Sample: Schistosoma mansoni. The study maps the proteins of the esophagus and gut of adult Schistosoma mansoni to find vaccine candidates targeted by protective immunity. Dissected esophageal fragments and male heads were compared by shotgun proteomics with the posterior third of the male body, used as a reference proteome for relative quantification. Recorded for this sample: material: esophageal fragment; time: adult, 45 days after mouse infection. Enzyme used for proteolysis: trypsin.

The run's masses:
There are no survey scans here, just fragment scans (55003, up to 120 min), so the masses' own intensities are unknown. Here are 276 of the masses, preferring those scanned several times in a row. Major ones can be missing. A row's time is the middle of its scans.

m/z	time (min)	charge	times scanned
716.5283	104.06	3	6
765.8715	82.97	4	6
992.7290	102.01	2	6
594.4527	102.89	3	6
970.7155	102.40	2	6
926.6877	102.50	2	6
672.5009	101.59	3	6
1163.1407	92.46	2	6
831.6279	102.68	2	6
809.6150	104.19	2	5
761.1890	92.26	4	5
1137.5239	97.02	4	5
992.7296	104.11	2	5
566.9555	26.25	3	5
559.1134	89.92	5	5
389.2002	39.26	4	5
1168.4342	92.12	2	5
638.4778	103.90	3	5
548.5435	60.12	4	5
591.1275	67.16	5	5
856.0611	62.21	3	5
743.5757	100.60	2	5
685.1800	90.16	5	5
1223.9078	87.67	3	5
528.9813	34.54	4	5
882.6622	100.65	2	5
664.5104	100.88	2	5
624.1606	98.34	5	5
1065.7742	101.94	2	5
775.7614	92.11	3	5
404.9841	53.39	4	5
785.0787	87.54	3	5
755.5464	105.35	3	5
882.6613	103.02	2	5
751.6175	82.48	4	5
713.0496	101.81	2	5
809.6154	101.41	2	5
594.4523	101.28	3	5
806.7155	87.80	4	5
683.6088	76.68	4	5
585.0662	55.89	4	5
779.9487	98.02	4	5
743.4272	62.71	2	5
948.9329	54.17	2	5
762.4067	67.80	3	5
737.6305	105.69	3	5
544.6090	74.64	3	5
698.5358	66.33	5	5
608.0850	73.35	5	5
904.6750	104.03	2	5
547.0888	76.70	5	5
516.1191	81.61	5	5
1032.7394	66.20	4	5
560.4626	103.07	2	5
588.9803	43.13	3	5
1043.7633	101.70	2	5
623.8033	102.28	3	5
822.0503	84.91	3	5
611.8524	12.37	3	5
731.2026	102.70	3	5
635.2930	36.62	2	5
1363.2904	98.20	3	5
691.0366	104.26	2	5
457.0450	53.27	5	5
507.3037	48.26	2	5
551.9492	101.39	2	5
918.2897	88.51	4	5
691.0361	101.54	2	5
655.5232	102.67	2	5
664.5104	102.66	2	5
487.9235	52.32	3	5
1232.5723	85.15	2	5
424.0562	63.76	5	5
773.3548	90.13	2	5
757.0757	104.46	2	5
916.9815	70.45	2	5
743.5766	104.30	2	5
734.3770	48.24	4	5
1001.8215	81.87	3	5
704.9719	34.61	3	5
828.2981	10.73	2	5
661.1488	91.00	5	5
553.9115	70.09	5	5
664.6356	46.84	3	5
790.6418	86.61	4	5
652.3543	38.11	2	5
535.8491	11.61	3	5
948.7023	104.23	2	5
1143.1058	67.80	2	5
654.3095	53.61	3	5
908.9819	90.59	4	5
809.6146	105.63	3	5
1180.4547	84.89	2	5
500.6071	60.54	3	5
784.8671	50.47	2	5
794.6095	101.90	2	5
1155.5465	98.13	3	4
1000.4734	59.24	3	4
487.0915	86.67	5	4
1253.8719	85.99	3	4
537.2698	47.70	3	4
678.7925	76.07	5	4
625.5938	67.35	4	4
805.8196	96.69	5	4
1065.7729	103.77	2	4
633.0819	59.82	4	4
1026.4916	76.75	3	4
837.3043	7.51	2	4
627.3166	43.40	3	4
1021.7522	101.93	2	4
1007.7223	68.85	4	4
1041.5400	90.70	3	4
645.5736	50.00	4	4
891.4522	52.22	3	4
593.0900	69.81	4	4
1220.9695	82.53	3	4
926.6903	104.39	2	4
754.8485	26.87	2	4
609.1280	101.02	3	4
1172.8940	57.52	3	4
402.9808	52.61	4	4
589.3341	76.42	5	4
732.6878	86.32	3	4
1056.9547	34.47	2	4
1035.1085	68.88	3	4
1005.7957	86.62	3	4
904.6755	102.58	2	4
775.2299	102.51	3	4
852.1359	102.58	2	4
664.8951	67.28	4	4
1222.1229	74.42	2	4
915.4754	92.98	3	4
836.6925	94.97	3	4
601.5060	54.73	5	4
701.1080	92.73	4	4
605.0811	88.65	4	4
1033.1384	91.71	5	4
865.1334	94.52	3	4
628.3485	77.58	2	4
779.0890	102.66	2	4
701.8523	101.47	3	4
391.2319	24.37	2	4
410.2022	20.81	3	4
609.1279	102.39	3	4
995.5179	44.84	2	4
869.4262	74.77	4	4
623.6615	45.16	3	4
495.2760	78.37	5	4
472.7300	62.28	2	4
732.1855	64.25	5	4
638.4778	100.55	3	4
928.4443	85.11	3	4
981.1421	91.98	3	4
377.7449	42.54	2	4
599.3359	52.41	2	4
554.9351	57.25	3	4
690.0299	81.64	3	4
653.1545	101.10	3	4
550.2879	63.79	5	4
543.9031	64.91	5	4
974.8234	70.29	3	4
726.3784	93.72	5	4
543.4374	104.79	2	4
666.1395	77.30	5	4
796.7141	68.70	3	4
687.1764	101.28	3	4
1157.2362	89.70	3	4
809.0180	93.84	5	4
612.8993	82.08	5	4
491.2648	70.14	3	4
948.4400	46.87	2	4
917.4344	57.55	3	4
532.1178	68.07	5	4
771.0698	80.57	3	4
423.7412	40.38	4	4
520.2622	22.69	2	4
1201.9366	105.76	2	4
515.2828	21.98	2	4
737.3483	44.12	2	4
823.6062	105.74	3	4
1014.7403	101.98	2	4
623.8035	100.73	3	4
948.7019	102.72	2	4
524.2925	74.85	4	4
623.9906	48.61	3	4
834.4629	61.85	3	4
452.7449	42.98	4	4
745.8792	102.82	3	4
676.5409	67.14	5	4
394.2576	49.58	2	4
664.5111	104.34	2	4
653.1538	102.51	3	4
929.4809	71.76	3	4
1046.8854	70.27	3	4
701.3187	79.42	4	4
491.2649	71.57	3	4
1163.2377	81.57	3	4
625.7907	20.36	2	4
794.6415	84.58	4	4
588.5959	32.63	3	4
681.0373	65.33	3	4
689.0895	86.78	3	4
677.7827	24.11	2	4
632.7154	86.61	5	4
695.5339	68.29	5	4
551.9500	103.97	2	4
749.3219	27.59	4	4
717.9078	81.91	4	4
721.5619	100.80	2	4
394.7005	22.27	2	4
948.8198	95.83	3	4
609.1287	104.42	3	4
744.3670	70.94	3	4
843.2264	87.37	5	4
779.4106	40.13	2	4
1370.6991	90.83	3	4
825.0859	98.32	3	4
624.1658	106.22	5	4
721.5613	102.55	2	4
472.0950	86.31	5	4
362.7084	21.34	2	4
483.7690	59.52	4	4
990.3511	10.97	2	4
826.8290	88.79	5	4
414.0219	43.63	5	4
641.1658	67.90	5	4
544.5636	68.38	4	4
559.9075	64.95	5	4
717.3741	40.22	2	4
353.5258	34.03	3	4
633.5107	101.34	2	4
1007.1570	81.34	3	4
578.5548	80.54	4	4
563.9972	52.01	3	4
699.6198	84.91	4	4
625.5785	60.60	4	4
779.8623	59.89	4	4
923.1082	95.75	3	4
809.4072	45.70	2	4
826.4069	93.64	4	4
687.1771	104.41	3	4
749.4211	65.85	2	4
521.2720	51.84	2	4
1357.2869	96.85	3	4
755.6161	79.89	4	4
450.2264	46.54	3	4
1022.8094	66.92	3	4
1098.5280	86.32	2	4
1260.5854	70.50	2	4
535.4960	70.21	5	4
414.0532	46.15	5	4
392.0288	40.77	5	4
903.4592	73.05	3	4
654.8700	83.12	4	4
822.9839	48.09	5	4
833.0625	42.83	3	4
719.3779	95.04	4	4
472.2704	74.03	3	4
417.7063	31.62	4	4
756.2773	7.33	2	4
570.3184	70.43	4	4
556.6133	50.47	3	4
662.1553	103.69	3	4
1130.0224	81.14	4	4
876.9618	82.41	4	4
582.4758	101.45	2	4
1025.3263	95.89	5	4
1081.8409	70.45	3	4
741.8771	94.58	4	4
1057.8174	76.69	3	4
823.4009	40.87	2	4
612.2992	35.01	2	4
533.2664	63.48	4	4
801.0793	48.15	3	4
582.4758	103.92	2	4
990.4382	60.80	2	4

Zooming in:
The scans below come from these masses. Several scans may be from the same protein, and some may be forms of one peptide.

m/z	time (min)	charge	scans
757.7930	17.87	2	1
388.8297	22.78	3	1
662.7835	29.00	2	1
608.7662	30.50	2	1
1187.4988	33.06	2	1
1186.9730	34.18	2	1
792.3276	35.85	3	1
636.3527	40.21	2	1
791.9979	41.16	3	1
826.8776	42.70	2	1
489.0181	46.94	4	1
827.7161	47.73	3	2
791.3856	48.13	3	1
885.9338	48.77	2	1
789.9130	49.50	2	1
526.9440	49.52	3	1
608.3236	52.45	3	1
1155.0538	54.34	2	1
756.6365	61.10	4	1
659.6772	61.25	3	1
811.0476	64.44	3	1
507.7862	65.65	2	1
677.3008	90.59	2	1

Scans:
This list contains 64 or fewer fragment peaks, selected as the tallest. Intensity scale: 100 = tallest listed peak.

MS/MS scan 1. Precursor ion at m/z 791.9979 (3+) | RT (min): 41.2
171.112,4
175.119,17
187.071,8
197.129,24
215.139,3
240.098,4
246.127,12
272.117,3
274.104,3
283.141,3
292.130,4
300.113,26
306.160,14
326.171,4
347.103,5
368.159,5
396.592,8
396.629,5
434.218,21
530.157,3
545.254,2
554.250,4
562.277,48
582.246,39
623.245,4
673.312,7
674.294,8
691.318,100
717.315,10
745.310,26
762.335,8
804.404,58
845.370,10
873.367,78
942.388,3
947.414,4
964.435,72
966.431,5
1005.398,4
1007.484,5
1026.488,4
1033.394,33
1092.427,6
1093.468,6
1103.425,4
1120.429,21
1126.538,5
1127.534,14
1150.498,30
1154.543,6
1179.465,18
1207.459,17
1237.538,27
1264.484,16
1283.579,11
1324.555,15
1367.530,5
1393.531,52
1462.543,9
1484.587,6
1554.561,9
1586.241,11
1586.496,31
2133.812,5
Candidates: {"C(+57.02)RPGQYQC(+57.02)SSGEC(+57.02)IEQQMR": 0.99}
Fragment annotation:
175.119  y1 +R
306.160  y2 +M
434.218  y3 +Q
562.277  y4 +Q
691.318  y5 +E
804.404  y6 +I
964.435  y7 +C(+57.02)
1093.468  y8 +E
1150.498  y9 +G
1237.538  y10 +S
1324.555  y11 +S
1484.587  y12 +C(+57.02)
762.335  b6
545.254  y4-NH3
673.312  y5-H2O
674.294  y5-NH3
947.414  y7-NH3
300.113  b2-NH3
582.246  b5-NH3
745.310  b6-NH3
873.367  b7-NH3
1033.394  b8-NH3
1120.429  b9-NH3
1207.459  b10-NH3
1264.484  b11-NH3
1393.531  b12-NH3
187.071  internal GE
274.104  internal SGE
283.141  internal PGQ
292.130  internal QY
347.103  internal GEC(+57.02)

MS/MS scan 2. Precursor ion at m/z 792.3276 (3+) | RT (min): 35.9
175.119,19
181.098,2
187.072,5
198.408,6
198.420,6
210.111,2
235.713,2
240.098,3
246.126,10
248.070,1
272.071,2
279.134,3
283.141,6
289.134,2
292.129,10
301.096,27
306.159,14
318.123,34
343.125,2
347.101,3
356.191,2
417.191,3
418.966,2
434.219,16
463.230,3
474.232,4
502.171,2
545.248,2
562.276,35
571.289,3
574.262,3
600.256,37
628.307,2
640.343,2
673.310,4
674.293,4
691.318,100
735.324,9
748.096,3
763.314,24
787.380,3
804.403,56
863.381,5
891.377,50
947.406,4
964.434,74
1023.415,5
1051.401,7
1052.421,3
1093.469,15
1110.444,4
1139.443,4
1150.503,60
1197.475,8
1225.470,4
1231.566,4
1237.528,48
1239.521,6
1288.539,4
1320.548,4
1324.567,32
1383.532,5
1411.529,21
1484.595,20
Against scan 1, the neutral mass is about 0.99 Da heavier. Shared peaks include scan 1's y5, y6, y7, y8, y9, y10, y11 and y12. Shifted by that mass: that scan's b6 to 763.314.
Candidates: {"C(+57.02)R(+0.98)PGQYQC(+57.02)SSGEC(+57.02)IEQQMR": 0.90}
Fragment annotation:
175.119  y1 +R
306.159  y2 +M
434.219  y3 +Q
562.276  y4 +Q
691.318  y5 +E
804.403  y6 +I
964.434  y7 +C(+57.02)
1093.469  y8 +E
1150.503  y9 +G
1237.528  y10 +S
1324.567  y11 +S
1484.595  y12 +C(+57.02)
318.123  b2 +C(+57.02)R(+0.98)
600.256  b5 +PGQ
763.314  b6 +Y
891.377  b7 +Q
1051.401  b8 +C(+57.02)
1225.470  b10 +SS
1411.529  b12 +GE
289.134  y2-NH3
417.191  y3-NH3
545.248  y4-NH3
673.310  y5-H2O
674.293  y5-NH3
787.380  y6-NH3
947.406  y7-NH3
301.096  b2-NH3
735.324  a6
863.381  a7
1023.415  a8
1197.475  a10
1383.532  a12
187.072  internal GE
248.070  internal C(+57.02)S
283.141  internal PGQ
292.129  internal QY
347.101  internal GEC(+57.02)
574.262  internal PGQYQ

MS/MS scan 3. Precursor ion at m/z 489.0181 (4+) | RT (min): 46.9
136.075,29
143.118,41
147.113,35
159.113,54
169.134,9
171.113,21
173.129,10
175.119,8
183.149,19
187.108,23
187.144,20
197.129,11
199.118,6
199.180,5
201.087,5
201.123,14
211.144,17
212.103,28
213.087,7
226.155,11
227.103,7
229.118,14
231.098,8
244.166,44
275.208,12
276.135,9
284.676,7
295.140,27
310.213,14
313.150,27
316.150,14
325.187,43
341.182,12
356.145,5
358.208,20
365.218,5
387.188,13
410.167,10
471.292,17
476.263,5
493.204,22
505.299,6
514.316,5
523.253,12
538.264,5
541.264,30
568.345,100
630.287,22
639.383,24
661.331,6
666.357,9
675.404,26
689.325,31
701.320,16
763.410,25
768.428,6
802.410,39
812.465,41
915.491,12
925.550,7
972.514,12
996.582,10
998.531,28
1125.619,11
Candidates: {"IDPNTVSVEAIHGLTEKK at M+2": 0.99}
Fragment annotation:
147.113  y1 +K
275.208  y2 +K
505.299  y4 +TE
675.404  y6 +GL
812.465  y7 +H
925.550  y8 +I
996.582  y9 +A
1125.619  y10 +E
229.118  b2 +ID
541.264  b5 +PNT
523.253  b5-H2O
201.123  a2

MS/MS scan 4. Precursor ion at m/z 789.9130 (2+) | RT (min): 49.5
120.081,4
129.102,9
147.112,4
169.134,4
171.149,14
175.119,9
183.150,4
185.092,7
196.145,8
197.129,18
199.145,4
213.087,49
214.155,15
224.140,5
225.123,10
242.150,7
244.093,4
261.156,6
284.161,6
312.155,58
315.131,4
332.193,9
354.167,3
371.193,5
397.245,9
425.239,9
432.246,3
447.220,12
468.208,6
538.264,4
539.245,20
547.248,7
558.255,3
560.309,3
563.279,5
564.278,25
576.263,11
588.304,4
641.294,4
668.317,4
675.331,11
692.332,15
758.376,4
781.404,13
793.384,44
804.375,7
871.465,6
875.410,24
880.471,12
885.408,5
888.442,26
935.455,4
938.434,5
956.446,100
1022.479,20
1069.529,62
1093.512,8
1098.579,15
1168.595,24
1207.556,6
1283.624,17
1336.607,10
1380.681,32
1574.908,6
Candidates: {"VVPDVIYTQPYER": 0.99}
Fragment annotation:
175.119  y1 +R
564.278  y4 +PYE
692.332  y5 +Q
793.384  y6 +T
956.446  y7 +Y
1069.529  y8 +I
1168.595  y9 +V
1283.624  y10 +D
1380.681  y11 +P
199.145  b2 +VV
547.248  y4-NH3
938.434  y7-H2O
171.149  a2
781.404  precursor-NH3²⁺
169.134  internal VP-CO
185.092  internal PD-CO
197.129  internal VP
213.087  internal PD
312.155  internal VPD
425.239  internal PDVI
588.304  internal PDVIY
Probably mixed in: VAHQTMIVVDSSPLPVEGTETR [z=3] - y5 563.279, b6 668.317, b8 880.471, y8 888.442, y10 1098.579

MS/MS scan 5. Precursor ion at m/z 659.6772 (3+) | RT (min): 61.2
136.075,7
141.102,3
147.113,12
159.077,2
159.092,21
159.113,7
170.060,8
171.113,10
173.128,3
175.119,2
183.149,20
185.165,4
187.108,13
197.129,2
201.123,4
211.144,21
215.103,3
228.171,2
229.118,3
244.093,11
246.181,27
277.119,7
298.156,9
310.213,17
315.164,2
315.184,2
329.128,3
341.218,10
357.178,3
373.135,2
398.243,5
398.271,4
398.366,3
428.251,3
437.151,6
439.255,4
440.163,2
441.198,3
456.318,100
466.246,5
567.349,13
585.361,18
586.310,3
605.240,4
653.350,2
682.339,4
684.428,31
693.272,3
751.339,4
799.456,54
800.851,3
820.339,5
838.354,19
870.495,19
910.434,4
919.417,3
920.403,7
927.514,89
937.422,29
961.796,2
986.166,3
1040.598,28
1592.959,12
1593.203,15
Candidates: {"WKFEC(+57.02)SVLGADVEPIVK": 0.99}
Fragment annotation:
147.113  y1 +K
246.181  y2 +V
456.318  y4 +PI
585.361  y5 +E
684.428  y6 +V
799.456  y7 +D
870.495  y8 +A
927.514  y9 +G
1040.598  y10 +L
315.184  b2 +WK
838.354  b6
937.422  b7 +V
228.171  y2-H2O
567.349  y5-H2O
298.156  b2-NH3
820.339  b6-H2O
919.417  b7-H2O
920.403  b7-NH3
159.113  internal SV-CO
171.113  internal LG
183.149  internal PI-CO
187.108  internal SV
201.123  internal VE-CO
211.144  internal PI
215.103  internal DV
229.118  internal VE
244.093  internal GAD
277.119  internal FE
310.213  internal PIV
341.218  internal VLGA
357.178  internal LGAD
437.151  internal FEC(+57.02)
439.255  internal VEPI
441.198  internal DVEP
159.092  imm W

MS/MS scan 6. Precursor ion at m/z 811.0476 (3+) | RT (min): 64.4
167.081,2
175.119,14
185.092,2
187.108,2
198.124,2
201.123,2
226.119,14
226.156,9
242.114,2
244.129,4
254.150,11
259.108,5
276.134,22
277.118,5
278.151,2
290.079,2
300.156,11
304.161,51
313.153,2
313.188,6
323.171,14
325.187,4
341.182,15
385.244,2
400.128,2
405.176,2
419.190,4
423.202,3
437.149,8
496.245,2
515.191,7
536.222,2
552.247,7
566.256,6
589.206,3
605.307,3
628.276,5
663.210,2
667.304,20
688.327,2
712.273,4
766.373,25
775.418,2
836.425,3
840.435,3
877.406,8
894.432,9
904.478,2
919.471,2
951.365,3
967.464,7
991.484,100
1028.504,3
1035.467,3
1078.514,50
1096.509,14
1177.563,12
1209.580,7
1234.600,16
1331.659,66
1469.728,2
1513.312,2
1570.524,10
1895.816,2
Candidates: {"FQFEC(+57.02)STSIPGVSPQVTFDER": 0.99}
Fragment annotation:
175.119  y1 +R
304.161  y2 +E
419.190  y3 +D
566.256  y4 +F
667.304  y5 +T
766.373  y6 +V
894.432  y7 +Q
991.484  y8 +P
496.245  y8²⁺
1078.514  y9 +S
1234.600  y11 +GV
1331.659  y12 +P
276.134  b2 +FQ
423.202  b3 +F
552.247  b4 +E
712.273  b5 +C(+57.02)
877.406  y7-NH3
259.108  b2-NH3
167.081  internal SP-H2O
185.092  internal SP
187.108  internal VS
198.124  internal PQ-CO
201.123  internal SI
226.119  internal PQ
244.129  internal GVS
254.150  internal PGV
277.118  internal FE
290.079  internal EC(+57.02)
313.153  internal SPQ
325.187  internal PQV
341.182  internal PGVS
405.176  internal QFE
437.149  internal FEC(+57.02)
688.327  internal PQVTFD

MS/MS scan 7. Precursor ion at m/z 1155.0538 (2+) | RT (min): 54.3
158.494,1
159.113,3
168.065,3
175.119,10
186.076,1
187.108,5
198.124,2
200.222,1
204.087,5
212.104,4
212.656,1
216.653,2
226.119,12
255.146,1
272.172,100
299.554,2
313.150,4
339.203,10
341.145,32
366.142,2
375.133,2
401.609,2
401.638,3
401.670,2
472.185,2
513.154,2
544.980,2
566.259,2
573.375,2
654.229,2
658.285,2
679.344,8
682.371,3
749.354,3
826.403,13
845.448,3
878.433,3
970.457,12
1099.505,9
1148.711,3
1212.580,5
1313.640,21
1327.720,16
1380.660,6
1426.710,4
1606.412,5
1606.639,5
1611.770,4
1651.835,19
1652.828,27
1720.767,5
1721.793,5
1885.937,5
Candidates: {"SVMPGGEPQITLEGSPVENDPR": 0.90}
Fragment annotation:
175.119  y1 +R
272.172  y2 +P
826.403  y7
970.457  y9 +GS
1099.505  y10 +E
1212.580  y11 +L
1313.640  y12 +T
1426.710  y13 +I
1651.835  y15 +PQ
187.108  b2 +SV
658.285  b7
255.146  y2-NH3
159.113  a2
198.124  internal PQ-CO
212.104  internal PGG
226.119  internal PQ
339.203  internal PQI
341.145  internal PGGE
566.259  internal PGGEPQ
1652.828  y15+i

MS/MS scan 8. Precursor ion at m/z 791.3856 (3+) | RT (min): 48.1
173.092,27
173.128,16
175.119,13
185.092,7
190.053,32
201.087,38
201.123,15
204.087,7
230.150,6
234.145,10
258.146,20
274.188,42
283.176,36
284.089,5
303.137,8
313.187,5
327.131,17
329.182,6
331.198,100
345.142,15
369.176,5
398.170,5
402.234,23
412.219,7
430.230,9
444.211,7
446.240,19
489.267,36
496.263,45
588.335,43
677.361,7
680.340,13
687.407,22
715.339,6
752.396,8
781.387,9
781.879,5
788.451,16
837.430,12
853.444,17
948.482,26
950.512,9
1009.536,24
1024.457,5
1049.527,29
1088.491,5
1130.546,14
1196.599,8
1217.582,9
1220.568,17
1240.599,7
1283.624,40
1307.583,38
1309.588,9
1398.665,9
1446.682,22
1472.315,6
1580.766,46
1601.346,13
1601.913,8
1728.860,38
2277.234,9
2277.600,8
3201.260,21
Candidates: {"AESGIADPGKYSFTC(+57.02)TVVSAPSK": 0.99}
Fragment annotation:
234.145  y2 +SK
331.198  y3 +P
402.234  y4 +A
489.267  y5 +S
588.335  y6 +V
687.407  y7 +V
788.451  y8 +T
948.482  y9 +C(+57.02)
1049.527  y10 +T
1196.599  y11 +F
1283.624  y12 +S
1446.682  y13 +Y
1728.860  y16 +PGK
201.087  b2 +AE
345.142  b4 +SG
313.187  y3-H2O
715.339  y13-NH3²⁺
327.131  b4-H2O
173.092  a2
173.128  internal TV-CO
185.092  internal PS
201.123  internal TV
258.146  internal SGI
283.176  internal PGK
329.182  internal SGIA
398.170  internal YSF
446.240  internal PGKY
680.340  internal PGKYSF

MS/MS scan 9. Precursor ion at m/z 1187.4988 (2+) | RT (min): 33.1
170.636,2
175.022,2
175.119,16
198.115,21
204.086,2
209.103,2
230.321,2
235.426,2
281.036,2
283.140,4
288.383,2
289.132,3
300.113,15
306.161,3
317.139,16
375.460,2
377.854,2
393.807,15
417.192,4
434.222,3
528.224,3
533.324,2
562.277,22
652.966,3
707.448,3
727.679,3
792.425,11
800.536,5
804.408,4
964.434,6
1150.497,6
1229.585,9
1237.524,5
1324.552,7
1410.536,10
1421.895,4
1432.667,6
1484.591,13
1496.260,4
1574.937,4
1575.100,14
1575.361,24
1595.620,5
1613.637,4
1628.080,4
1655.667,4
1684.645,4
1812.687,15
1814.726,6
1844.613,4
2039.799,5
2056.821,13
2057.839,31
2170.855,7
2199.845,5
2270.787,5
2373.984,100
Same neutral mass as scan 1, in a different charge state, but 8 min earlier. Shared peaks include that scan's y3, y4, y6, y7, y9, y10, y11 and y12.
Candidates: {"C(+57.02)RPGQYQC(+57.02)SSGEC(+57.02)IEQQMR": 0.99}
Fragment annotation:
175.119  y1 +R
306.161  y2 +M
434.222  y3 +Q
562.277  y4 +Q
804.408  y6 +IE
964.434  y7 +C(+57.02)
1150.497  y9 +GE
1237.524  y10 +S
1324.552  y11 +S
1484.591  y12 +C(+57.02)
2057.839  y17
317.139  b2 +C(+57.02)R
1410.536  b12
1812.687  b15 +C(+57.02)IE
2199.845  b18 +QQM
289.132  y2-NH3
417.192  y3-NH3
1595.620  y13-NH3
2039.799  y17-H2O
300.113  b2-NH3
2373.984  precursor
283.140  internal PGQ

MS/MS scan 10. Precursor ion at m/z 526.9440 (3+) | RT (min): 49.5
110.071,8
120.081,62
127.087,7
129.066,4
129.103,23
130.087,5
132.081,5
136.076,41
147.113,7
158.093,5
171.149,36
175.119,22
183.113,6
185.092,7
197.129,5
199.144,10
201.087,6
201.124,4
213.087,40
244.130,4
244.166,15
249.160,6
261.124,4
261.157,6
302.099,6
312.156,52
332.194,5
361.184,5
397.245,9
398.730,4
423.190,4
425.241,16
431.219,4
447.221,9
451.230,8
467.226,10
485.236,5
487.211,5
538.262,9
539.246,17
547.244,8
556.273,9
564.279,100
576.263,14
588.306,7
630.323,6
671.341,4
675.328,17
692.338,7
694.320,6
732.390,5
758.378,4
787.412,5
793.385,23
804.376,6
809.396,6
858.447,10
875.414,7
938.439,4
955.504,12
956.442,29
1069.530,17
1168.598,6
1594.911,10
The same neutral mass as scan 4, in a different charge state and at about the same time. The peaks in common include that scan's b2, y1, y4, y5, y6, y7, y8 and y9.
Candidates: {"VVPDVIYTQPYER": 0.99}
Fragment annotation:
175.119  y1 +R
467.226  y3 +YE
564.279  y4 +P
692.338  y5 +Q
793.385  y6 +T
956.442  y7 +Y
1069.530  y8 +I
1168.598  y9 +V
199.144  b2 +VV
158.093  y1-NH3
938.439  y7-H2O
171.149  a2
312.156  internal VPD
425.241  internal PDVI
588.306  internal PDVIY
136.076  imm Y

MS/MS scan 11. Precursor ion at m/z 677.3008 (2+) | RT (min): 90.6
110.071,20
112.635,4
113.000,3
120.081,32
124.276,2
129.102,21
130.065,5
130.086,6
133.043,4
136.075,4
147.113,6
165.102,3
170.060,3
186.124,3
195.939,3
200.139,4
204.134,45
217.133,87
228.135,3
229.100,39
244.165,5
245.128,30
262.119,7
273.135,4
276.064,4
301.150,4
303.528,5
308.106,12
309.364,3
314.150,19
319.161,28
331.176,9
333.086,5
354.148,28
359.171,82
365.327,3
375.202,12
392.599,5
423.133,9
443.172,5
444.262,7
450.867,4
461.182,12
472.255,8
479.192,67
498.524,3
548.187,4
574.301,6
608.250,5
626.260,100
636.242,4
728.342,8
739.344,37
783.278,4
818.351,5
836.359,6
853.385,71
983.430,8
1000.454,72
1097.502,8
Candidates: no confident match

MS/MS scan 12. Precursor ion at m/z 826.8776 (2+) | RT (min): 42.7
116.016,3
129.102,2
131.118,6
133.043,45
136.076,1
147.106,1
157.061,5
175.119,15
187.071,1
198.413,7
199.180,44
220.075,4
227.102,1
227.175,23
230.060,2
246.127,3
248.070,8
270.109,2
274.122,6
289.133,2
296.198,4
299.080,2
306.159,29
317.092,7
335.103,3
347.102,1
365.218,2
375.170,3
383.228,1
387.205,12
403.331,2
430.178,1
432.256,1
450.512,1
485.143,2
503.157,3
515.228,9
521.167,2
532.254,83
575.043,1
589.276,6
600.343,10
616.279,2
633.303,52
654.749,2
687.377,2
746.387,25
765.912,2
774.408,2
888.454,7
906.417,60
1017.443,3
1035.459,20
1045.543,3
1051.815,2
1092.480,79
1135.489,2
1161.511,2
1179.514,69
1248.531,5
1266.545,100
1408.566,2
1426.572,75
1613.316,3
Candidates: {"ILC(+57.02)SSGEC(+57.02)ITPEMR": 0.99}
Fragment annotation:
175.119  y1 +R
306.159  y2 +M
532.254  y4 +PE
633.303  y5 +T
746.387  y6 +I
906.417  y7 +C(+57.02)
1035.459  y8 +E
1092.480  y9 +G
1179.514  y10 +S
1266.545  y11 +S
1426.572  y12 +C(+57.02)
227.175  b2 +IL
387.205  b3 +C(+57.02)
289.133  y2-NH3
515.228  y4-NH3
616.279  y5-NH3
1017.443  y8-H2O
1161.511  y10-H2O
1248.531  y11-H2O
1408.566  y12-H2O
199.180  a2
187.071  internal GE
220.075  internal C(+57.02)S-CO
227.102  internal PE
230.060  internal C(+57.02)S-H2O
246.127  internal LC(+57.02)-CO
248.070  internal C(+57.02)S
274.122  internal LC(+57.02)
317.092  internal C(+57.02)SS-H2O
335.103  internal C(+57.02)SS
347.102  internal GEC(+57.02)
375.170  internal C(+57.02)IT
133.043  imm C(cam)

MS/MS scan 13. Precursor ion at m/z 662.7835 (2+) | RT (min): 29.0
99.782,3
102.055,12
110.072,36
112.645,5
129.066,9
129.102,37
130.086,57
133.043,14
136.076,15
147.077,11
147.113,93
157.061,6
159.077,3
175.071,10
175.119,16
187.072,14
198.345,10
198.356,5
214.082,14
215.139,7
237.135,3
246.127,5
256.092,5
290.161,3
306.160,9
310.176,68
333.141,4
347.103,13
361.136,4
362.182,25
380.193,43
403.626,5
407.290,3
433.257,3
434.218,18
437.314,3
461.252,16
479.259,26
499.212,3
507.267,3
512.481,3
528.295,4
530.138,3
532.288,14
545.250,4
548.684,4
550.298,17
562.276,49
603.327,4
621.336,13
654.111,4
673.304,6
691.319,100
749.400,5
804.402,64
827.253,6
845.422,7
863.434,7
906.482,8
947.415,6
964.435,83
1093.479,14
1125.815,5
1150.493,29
Compared with scan 1, this peptide measures about 1049.42 Da lighter. Recurring here: scan 1's y2, y3, y4, y5, y6, y7, y8 and y9.
Candidates: {"SSGEC(+57.02)IEQQMR": 0.99}
Fragment annotation:
175.119  y1 +R
306.160  y2 +M
434.218  y3 +Q
562.276  y4 +Q
691.319  y5 +E
804.402  y6 +I
964.435  y7 +C(+57.02)
1093.479  y8 +E
1150.493  y9 +G
175.071  b2 +SS
361.136  b4 +GE
545.250  y4-NH3
673.304  y5-H2O
947.415  y7-NH3
157.061  b2-H2O
214.082  b3-H2O
147.077  a2
333.141  a4
159.077  internal GE-CO
187.072  internal GE
347.103  internal GEC(+57.02)
102.055  imm E
133.043  imm C(cam)

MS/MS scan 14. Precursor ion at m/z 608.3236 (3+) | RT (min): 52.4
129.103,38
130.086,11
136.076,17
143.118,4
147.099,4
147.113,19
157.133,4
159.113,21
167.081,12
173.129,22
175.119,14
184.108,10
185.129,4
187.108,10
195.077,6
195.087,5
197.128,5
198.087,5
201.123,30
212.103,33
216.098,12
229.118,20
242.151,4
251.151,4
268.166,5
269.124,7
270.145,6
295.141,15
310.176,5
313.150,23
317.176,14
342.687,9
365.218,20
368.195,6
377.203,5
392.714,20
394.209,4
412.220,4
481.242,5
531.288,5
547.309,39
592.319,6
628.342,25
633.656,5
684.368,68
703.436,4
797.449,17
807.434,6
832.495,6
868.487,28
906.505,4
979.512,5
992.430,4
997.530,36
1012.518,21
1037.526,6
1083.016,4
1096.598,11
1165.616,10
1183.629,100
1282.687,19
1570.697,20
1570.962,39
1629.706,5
Candidates: {"IDPNTVSVEAIHGLTEK": 0.99}
Fragment annotation:
147.113  y1 +K
377.203  y3 +TE
547.309  y5 +GL
684.368  y6 +H
342.687  y6²⁺
797.449  y7 +I
868.487  y8 +A
997.530  y9 +E
1096.598  y10 +V
1183.629  y11 +S
592.319  y11²⁺
1282.687  y12 +V
229.118  b2 +ID
129.103  y1-H2O
130.086  y1-NH3
979.512  y9-H2O
1165.616  y11-H2O
201.123  a2
157.133  internal AI-CO
159.113  internal VS-CO
184.108  internal PN-CO
185.129  internal AI
187.108  internal VS
195.087  internal HG
198.087  internal NT-H2O
212.103  internal PN
216.098  internal NT
251.151  internal IH
295.141  internal PNT-H2O
313.150  internal PNT
412.220  internal PNTV

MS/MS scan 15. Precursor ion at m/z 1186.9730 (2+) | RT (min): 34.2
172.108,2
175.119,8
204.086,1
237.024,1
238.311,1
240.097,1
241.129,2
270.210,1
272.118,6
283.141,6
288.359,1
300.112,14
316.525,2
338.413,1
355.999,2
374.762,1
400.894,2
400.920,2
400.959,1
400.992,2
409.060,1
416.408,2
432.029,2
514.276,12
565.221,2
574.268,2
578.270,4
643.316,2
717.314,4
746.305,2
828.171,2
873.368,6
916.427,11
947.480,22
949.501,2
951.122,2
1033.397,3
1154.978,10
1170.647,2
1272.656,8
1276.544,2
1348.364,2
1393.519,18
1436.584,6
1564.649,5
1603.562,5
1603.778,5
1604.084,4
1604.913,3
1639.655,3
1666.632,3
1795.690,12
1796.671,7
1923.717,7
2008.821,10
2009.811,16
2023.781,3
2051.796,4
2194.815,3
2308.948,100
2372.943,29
Candidates: {"C(+39.99)RPGQYQC(+57.02)SSGEC(+57.02)IEQQM(+15.99)R": 0.75}
Fragment annotation:
175.119  y1 +R
578.270  y4 +QQM(+15.99)
300.112  b2 +C(+39.99)R
873.368  b7
1033.397  b8 +C(+57.02)
1393.519  b12
1666.632  b14 +C(+57.02)I
1795.690  b15 +E
1923.717  b16 +Q
2051.796  b17 +Q
514.276  y4-CH4SO
643.316  y5-CH4SO
916.427  y7-CH4SO
1436.584  y12-CH4SO
1564.649  y13-CH4SO
565.221  b5-NH3
272.118  a2
1154.978  precursor-CH4SO²⁺
2372.943  precursor
283.141  internal PGQ

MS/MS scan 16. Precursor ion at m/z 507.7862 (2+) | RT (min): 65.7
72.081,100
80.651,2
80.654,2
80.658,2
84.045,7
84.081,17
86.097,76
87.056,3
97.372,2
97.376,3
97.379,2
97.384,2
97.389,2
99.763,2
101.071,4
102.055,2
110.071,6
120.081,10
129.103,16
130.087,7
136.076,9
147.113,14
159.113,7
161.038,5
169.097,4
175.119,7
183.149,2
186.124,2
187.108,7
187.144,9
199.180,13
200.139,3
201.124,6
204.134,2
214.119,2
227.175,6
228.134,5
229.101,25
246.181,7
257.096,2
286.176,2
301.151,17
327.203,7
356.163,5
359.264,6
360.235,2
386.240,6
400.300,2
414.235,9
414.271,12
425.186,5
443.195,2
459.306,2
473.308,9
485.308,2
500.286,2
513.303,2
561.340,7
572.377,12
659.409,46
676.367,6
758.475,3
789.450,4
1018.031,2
Candidates: {"C(+39.99)IVSVNIVK": 0.75}
Fragment annotation:
147.113  y1 +K
246.181  y2 +V
359.264  y3 +I
473.308  y4 +N
572.377  y5 +V
659.409  y6 +S
758.475  y7 +V
257.096  b2 +C(+39.99)I
356.163  b3 +V
443.195  b4 +S
129.103  y1-H2O
130.087  y1-NH3
425.186  b4-H2O
229.101  a2
159.113  internal VS-CO
169.097  internal VS-H2O
186.124  internal VN-CO
187.108  internal VS
200.139  internal NI-CO
214.119  internal VN
228.134  internal NI
286.176  internal VSV
301.151  internal SVN
327.203  internal VNI
414.235  internal SVNI
72.081  imm V
84.081  imm K-NH3
86.097  imm L/I
87.056  imm N

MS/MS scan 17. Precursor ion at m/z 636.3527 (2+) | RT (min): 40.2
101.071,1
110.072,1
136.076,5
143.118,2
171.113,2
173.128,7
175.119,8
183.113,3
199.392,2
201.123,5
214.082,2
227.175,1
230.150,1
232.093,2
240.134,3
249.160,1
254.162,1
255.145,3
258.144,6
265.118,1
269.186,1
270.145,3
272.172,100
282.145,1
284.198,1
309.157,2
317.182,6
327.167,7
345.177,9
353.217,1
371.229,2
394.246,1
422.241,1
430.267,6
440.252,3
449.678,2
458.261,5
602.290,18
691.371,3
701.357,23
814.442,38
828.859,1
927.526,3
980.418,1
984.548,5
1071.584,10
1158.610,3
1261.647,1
Candidates: {"LSSGILVSQDPR": 0.99}
Fragment annotation:
175.119  y1 +R
272.172  y2 +P
602.290  y5 +SQD
701.357  y6 +V
814.442  y7 +L
927.526  y8 +I
984.548  y9 +G
1071.584  y10 +S
1158.610  y11 +S
201.123  b2 +LS
345.177  b4 +SG
458.261  b5 +I
254.162  y2-H2O
255.145  y2-NH3
183.113  b2-H2O
270.145  b3-H2O
327.167  b4-H2O
440.252  b5-H2O
173.128  a2
317.182  a4
430.267  a5
143.118  internal GI-CO
171.113  internal GI
214.082  internal SSG-H2O
227.175  internal IL
232.093  internal SSG
240.134  internal SGI-H2O
258.144  internal SGI
284.198  internal GIL
371.229  internal SGIL
101.071  imm Q

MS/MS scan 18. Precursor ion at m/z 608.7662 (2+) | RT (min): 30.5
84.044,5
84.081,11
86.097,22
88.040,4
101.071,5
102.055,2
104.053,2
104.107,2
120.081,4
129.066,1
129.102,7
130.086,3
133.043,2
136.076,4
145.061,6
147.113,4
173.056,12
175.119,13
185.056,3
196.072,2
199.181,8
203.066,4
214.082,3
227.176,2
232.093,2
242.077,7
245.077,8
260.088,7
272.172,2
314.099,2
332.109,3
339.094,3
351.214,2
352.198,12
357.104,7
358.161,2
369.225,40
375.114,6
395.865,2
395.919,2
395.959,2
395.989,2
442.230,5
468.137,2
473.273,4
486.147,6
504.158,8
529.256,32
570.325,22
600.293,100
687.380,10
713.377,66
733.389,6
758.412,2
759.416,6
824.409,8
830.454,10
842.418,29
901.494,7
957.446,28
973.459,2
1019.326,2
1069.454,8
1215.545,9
Candidates: {"DGSDEIAC(+57.02)PPR": 0.99}
Fragment annotation:
175.119  y1 +R
272.172  y2 +P
369.225  y3 +P
529.256  y4 +C(+57.02)
600.293  y5 +A
713.377  y6 +I
842.418  y7 +E
957.446  y8 +D
173.056  b2 +DG
260.088  b3 +S
375.114  b4 +D
504.158  b5 +E
351.214  y3-H2O
352.198  y3-NH3
824.409  y7-H2O
242.077  b3-H2O
357.104  b4-H2O
486.147  b5-H2O
88.040  a1
145.061  a2
232.093  a3
185.056  internal SD-H2O
203.066  internal SD
245.077  internal DE
314.099  internal SDE-H2O
332.109  internal SDE
358.161  internal DEI
84.044  imm E-H2O
86.097  imm L/I
102.055  imm E
133.043  imm C(cam)

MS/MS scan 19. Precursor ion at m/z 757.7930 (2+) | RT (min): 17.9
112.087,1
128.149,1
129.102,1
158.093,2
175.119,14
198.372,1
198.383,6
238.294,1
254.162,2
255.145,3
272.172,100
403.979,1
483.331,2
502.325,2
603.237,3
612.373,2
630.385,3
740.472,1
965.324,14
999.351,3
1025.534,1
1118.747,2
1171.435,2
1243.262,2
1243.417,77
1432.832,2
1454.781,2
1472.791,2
Candidates: {"YDC(+57.02)SDRSDEDPR": 0.90}
Fragment annotation:
175.119  y1 +R
272.172  y2 +P
999.351  b8
1243.417  b10 +ED
158.093  y1-NH3
254.162  y2-H2O
255.145  y2-NH3
112.087  imm R-NH3

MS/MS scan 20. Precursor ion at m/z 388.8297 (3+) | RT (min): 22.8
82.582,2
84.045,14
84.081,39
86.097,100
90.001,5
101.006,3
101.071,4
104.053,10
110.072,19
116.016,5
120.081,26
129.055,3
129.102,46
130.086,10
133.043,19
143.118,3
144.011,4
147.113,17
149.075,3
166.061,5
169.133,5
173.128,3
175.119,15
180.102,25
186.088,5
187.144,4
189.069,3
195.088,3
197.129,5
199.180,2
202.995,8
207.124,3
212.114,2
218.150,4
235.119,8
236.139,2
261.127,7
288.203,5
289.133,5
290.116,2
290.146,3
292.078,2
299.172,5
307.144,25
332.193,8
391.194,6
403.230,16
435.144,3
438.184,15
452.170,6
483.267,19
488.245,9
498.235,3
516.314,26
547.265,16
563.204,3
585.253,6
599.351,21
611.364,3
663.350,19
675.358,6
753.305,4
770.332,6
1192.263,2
Candidates: {"C(+57.02)PHGQFMC(+57.02)K": 0.99}
Fragment annotation:
147.113  y1 +K
307.144  y2 +C(+57.02)
438.184  y3 +M
585.253  y4 +F
770.332  y6 +GQ
452.170  b4
129.102  y1-H2O
130.086  y1-NH3
289.133  y2-H2O
290.116  y2-NH3
753.305  y6-NH3
563.204  b5-NH3
133.043  a1
84.045  imm Q-NH3
84.081  imm K-NH3
101.071  imm Q
104.053  imm M
110.072  imm H
120.081  imm F

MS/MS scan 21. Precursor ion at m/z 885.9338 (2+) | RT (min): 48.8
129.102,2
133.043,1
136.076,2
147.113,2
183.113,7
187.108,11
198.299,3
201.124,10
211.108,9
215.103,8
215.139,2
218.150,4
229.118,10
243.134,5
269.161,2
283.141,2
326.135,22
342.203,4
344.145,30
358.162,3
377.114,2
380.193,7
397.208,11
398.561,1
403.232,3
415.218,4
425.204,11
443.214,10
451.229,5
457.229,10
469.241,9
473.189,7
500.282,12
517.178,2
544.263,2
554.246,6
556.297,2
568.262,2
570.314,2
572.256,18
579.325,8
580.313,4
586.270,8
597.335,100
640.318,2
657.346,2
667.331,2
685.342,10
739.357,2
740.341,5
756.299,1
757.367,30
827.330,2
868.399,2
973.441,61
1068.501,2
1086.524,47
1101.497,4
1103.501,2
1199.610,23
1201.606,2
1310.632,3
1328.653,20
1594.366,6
Candidates: {"EVDVEIISEC(+57.02)PPGQAK": 0.99}
Fragment annotation:
147.113  y1 +K
218.150  y2 +A
403.232  y4 +GQ
500.282  y5 +P
597.335  y6 +P
757.367  y7 +C(+57.02)
973.441  y9 +SE
1086.524  y10 +I
1199.610  y11 +I
1328.653  y12 +E
229.118  b2 +EV
344.145  b3 +D
443.214  b4 +V
572.256  b5 +E
685.342  b6 +I
129.102  y1-H2O
580.313  y6-NH3
740.341  y7-NH3
868.399  y8-H2O
1310.632  y12-H2O
211.108  b2-H2O
326.135  b3-H2O
425.204  b4-H2O
554.246  b5-H2O
667.331  b6-H2O
201.124  a2
415.218  a4
544.263  a5
657.346  a6
187.108  internal VD-CO
215.103  internal VD
215.139  internal EI-CO
243.134  internal EI
283.141  internal PGQ
342.203  internal VEI
377.114  internal SEC(+57.02)
380.193  internal PPGQ
451.229  internal PPGQA
457.229  internal DVEI
133.043  imm C(cam)

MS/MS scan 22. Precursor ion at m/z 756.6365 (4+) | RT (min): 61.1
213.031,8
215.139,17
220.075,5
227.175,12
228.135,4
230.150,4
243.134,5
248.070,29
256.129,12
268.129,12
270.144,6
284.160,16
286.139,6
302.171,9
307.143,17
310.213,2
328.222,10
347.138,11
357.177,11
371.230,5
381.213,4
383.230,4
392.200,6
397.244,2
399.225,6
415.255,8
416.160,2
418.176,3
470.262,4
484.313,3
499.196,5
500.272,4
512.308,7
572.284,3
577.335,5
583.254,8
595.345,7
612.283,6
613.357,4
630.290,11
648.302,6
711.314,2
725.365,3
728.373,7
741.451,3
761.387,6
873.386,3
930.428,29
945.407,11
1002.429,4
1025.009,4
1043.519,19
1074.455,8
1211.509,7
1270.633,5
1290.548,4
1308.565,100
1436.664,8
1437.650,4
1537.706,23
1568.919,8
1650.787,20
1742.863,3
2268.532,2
Candidates: {"SC(+57.02)VSTIIITPSTILTKPHESFQFEC(+57.02)K": 0.99}
Fragment annotation:
307.143  y2 +C(+57.02)K
583.254  y4 +FE
711.314  y5 +Q
945.407  y7 +SF
1074.455  y8 +E
1211.509  y9 +H
1308.565  y10 +P
1436.664  y11 +K
1537.706  y12 +T
1650.787  y13 +L
1025.009  y17²⁺
248.070  b2 +SC(+57.02)
347.138  b3 +V
648.302  b6 +STI
761.387  b7 +I
418.176  y3-H2O
1290.548  y10-H2O
416.160  b4-H2O
630.290  b6-H2O
220.075  a2
215.139  internal TI
227.175  internal II
230.150  internal TK
268.129  internal TPS-H2O
284.160  internal STI-H2O
286.139  internal TPS
302.171  internal STI
310.213  internal TII-H2O
328.222  internal TII
399.225  internal ITPS
415.255  internal STII
512.308  internal PSTIL
613.357  internal PSTILT

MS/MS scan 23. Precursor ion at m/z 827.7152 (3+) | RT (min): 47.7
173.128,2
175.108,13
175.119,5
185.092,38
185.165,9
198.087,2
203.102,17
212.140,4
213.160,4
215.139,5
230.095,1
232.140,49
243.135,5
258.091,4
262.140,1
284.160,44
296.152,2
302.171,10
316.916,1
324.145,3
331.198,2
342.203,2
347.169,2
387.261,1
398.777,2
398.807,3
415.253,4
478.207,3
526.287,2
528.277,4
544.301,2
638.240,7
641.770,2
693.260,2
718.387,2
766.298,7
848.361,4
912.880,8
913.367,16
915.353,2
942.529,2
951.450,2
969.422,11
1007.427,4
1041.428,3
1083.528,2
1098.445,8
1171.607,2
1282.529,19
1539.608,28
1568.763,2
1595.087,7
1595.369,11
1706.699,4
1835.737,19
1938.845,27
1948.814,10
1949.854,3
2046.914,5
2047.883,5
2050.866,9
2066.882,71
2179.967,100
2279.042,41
Candidates: {"TTVIEIERPC(+57.02)PSGQFQC(+57.02)MDGR": 0.99}
Fragment annotation:
175.119  y1 +R
232.140  y2 +G
347.169  y3 +D
478.207  y4 +M
638.240  y5 +C(+57.02)
766.298  y6 +Q
913.367  y7 +F
1041.428  y8 +Q
1098.445  y9 +G
1282.529  y11 +PS
641.770  y11²⁺
1539.608  y13 +PC(+57.02)
848.361  y14²⁺ +R
912.880  y15²⁺ +E
969.422  y16²⁺ +I
2066.882  y17 +E
2179.967  y18 +I
2279.042  y19 +V
203.102  b2 +TT
302.171  b3 +V
415.253  b4 +I
544.301  b5 +E
942.529  b8 +IER
1568.763  b14
185.092  b2-H2O
284.160  b3-H2O
526.287  b5-H2O
175.108  a2
387.261  a4
185.165  internal VI-CO
213.160  internal VI
215.139  internal IE-CO
230.095  internal PC(+57.02)-CO
243.135  internal IE
258.091  internal PC(+57.02)
342.203  internal VIE
528.277  internal EIER

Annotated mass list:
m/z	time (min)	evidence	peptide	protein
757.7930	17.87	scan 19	YDC(+57.02)SDRSDEDPR	Basement membrane-specific heparan sulfate proteoglycan core protein (A0A5K4FGK9)
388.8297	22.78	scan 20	C(+57.02)PHGQFMC(+57.02)K	Basement membrane-specific heparan sulfate proteoglycan core protein (A0A5K4FGK9)
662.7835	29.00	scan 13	SSGEC(+57.02)IEQQMR	Basement membrane-specific heparan sulfate proteoglycan core protein (A0A5K4FGK9)
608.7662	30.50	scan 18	DGSDEIAC(+57.02)PPR	Basement membrane-specific heparan sulfate proteoglycan core protein (A0A5K4FGK9)
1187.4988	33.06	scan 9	C(+57.02)RPGQYQC(+57.02)SSGEC(+57.02)IEQQMR	Basement membrane-specific heparan sulfate proteoglycan core protein (A0A5K4FGK9)
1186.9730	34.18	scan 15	C(+39.99)RPGQYQC(+57.02)SSGEC(+57.02)IEQQM(+15.99)R (uncertain)	Basement membrane-specific heparan sulfate proteoglycan core protein (A0A5K4FGK9), if the peptide is right
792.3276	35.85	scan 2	C(+57.02)R(+0.98)PGQYQC(+57.02)SSGEC(+57.02)IEQQMR	Basement membrane-specific heparan sulfate proteoglycan core protein (A0A5K4FGK9)
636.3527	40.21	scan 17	LSSGILVSQDPR	Basement membrane-specific heparan sulfate proteoglycan core protein (A0A5K4FGK9)
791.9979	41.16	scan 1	C(+57.02)RPGQYQC(+57.02)SSGEC(+57.02)IEQQMR	Basement membrane-specific heparan sulfate proteoglycan core protein (A0A5K4FGK9)
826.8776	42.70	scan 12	ILC(+57.02)SSGEC(+57.02)ITPEMR	Basement membrane-specific heparan sulfate proteoglycan core protein (A0A5K4FGK9)
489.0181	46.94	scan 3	IDPNTVSVEAIHGLTEKK at M+2	Basement membrane-specific heparan sulfate proteoglycan core protein (A0A5K4FGK9)
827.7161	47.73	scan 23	TTVIEIERPC(+57.02)PSGQFQC(+57.02)MDGR	Basement membrane-specific heparan sulfate proteoglycan core protein (A0A5K4FGK9)
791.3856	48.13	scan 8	AESGIADPGKYSFTC(+57.02)TVVSAPSK	Basement membrane-specific heparan sulfate proteoglycan core protein (A0A5K4FGK9)
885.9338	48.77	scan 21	EVDVEIISEC(+57.02)PPGQAK	Basement membrane-specific heparan sulfate proteoglycan core protein (A0A5K4FGK9)
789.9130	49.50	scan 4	VVPDVIYTQPYER	Basement membrane-specific heparan sulfate proteoglycan core protein (A0A5K4FGK9)
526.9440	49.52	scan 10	VVPDVIYTQPYER	Basement membrane-specific heparan sulfate proteoglycan core protein (A0A5K4FGK9)
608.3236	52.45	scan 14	IDPNTVSVEAIHGLTEK	Basement membrane-specific heparan sulfate proteoglycan core protein (A0A5K4FGK9)
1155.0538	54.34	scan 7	SVMPGGEPQITLEGSPVENDPR	Basement membrane-specific heparan sulfate proteoglycan core protein (A0A5K4FGK9)
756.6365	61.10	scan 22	SC(+57.02)VSTIIITPSTILTKPHESFQFEC(+57.02)K	Basement membrane-specific heparan sulfate proteoglycan core protein (A0A5K4FGK9)
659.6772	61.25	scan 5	WKFEC(+57.02)SVLGADVEPIVK	Basement membrane-specific heparan sulfate proteoglycan core protein (A0A5K4FGK9)
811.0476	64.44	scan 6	FQFEC(+57.02)STSIPGVSPQVTFDER	Basement membrane-specific heparan sulfate proteoglycan core protein (A0A5K4FGK9)
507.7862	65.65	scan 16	C(+39.99)IVSVNIVK (uncertain)	Basement membrane-specific heparan sulfate proteoglycan core protein (A0A5K4FGK9), if the peptide is right
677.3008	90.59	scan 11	unknown	-

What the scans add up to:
- Scans 1, 2, 3, 4, 5, 6, 7, 8, 9, 10, 12, 13, 14, 17, 18, 19, 20, 21, 22 and 23: 17 peptides of Basement membrane-specific heparan sulfate proteoglycan core protein (A0A5K4FGK9). These scans cover residues 841-854, 863-892, 1524-1553, 1571-1588, 1613-1621, 1687-1698, 1737-1757, 1801-1821, 1866-1881, 1898-1957 and 1972-1994 of its 2371 residues. Scans 15 and 16 may belong here too.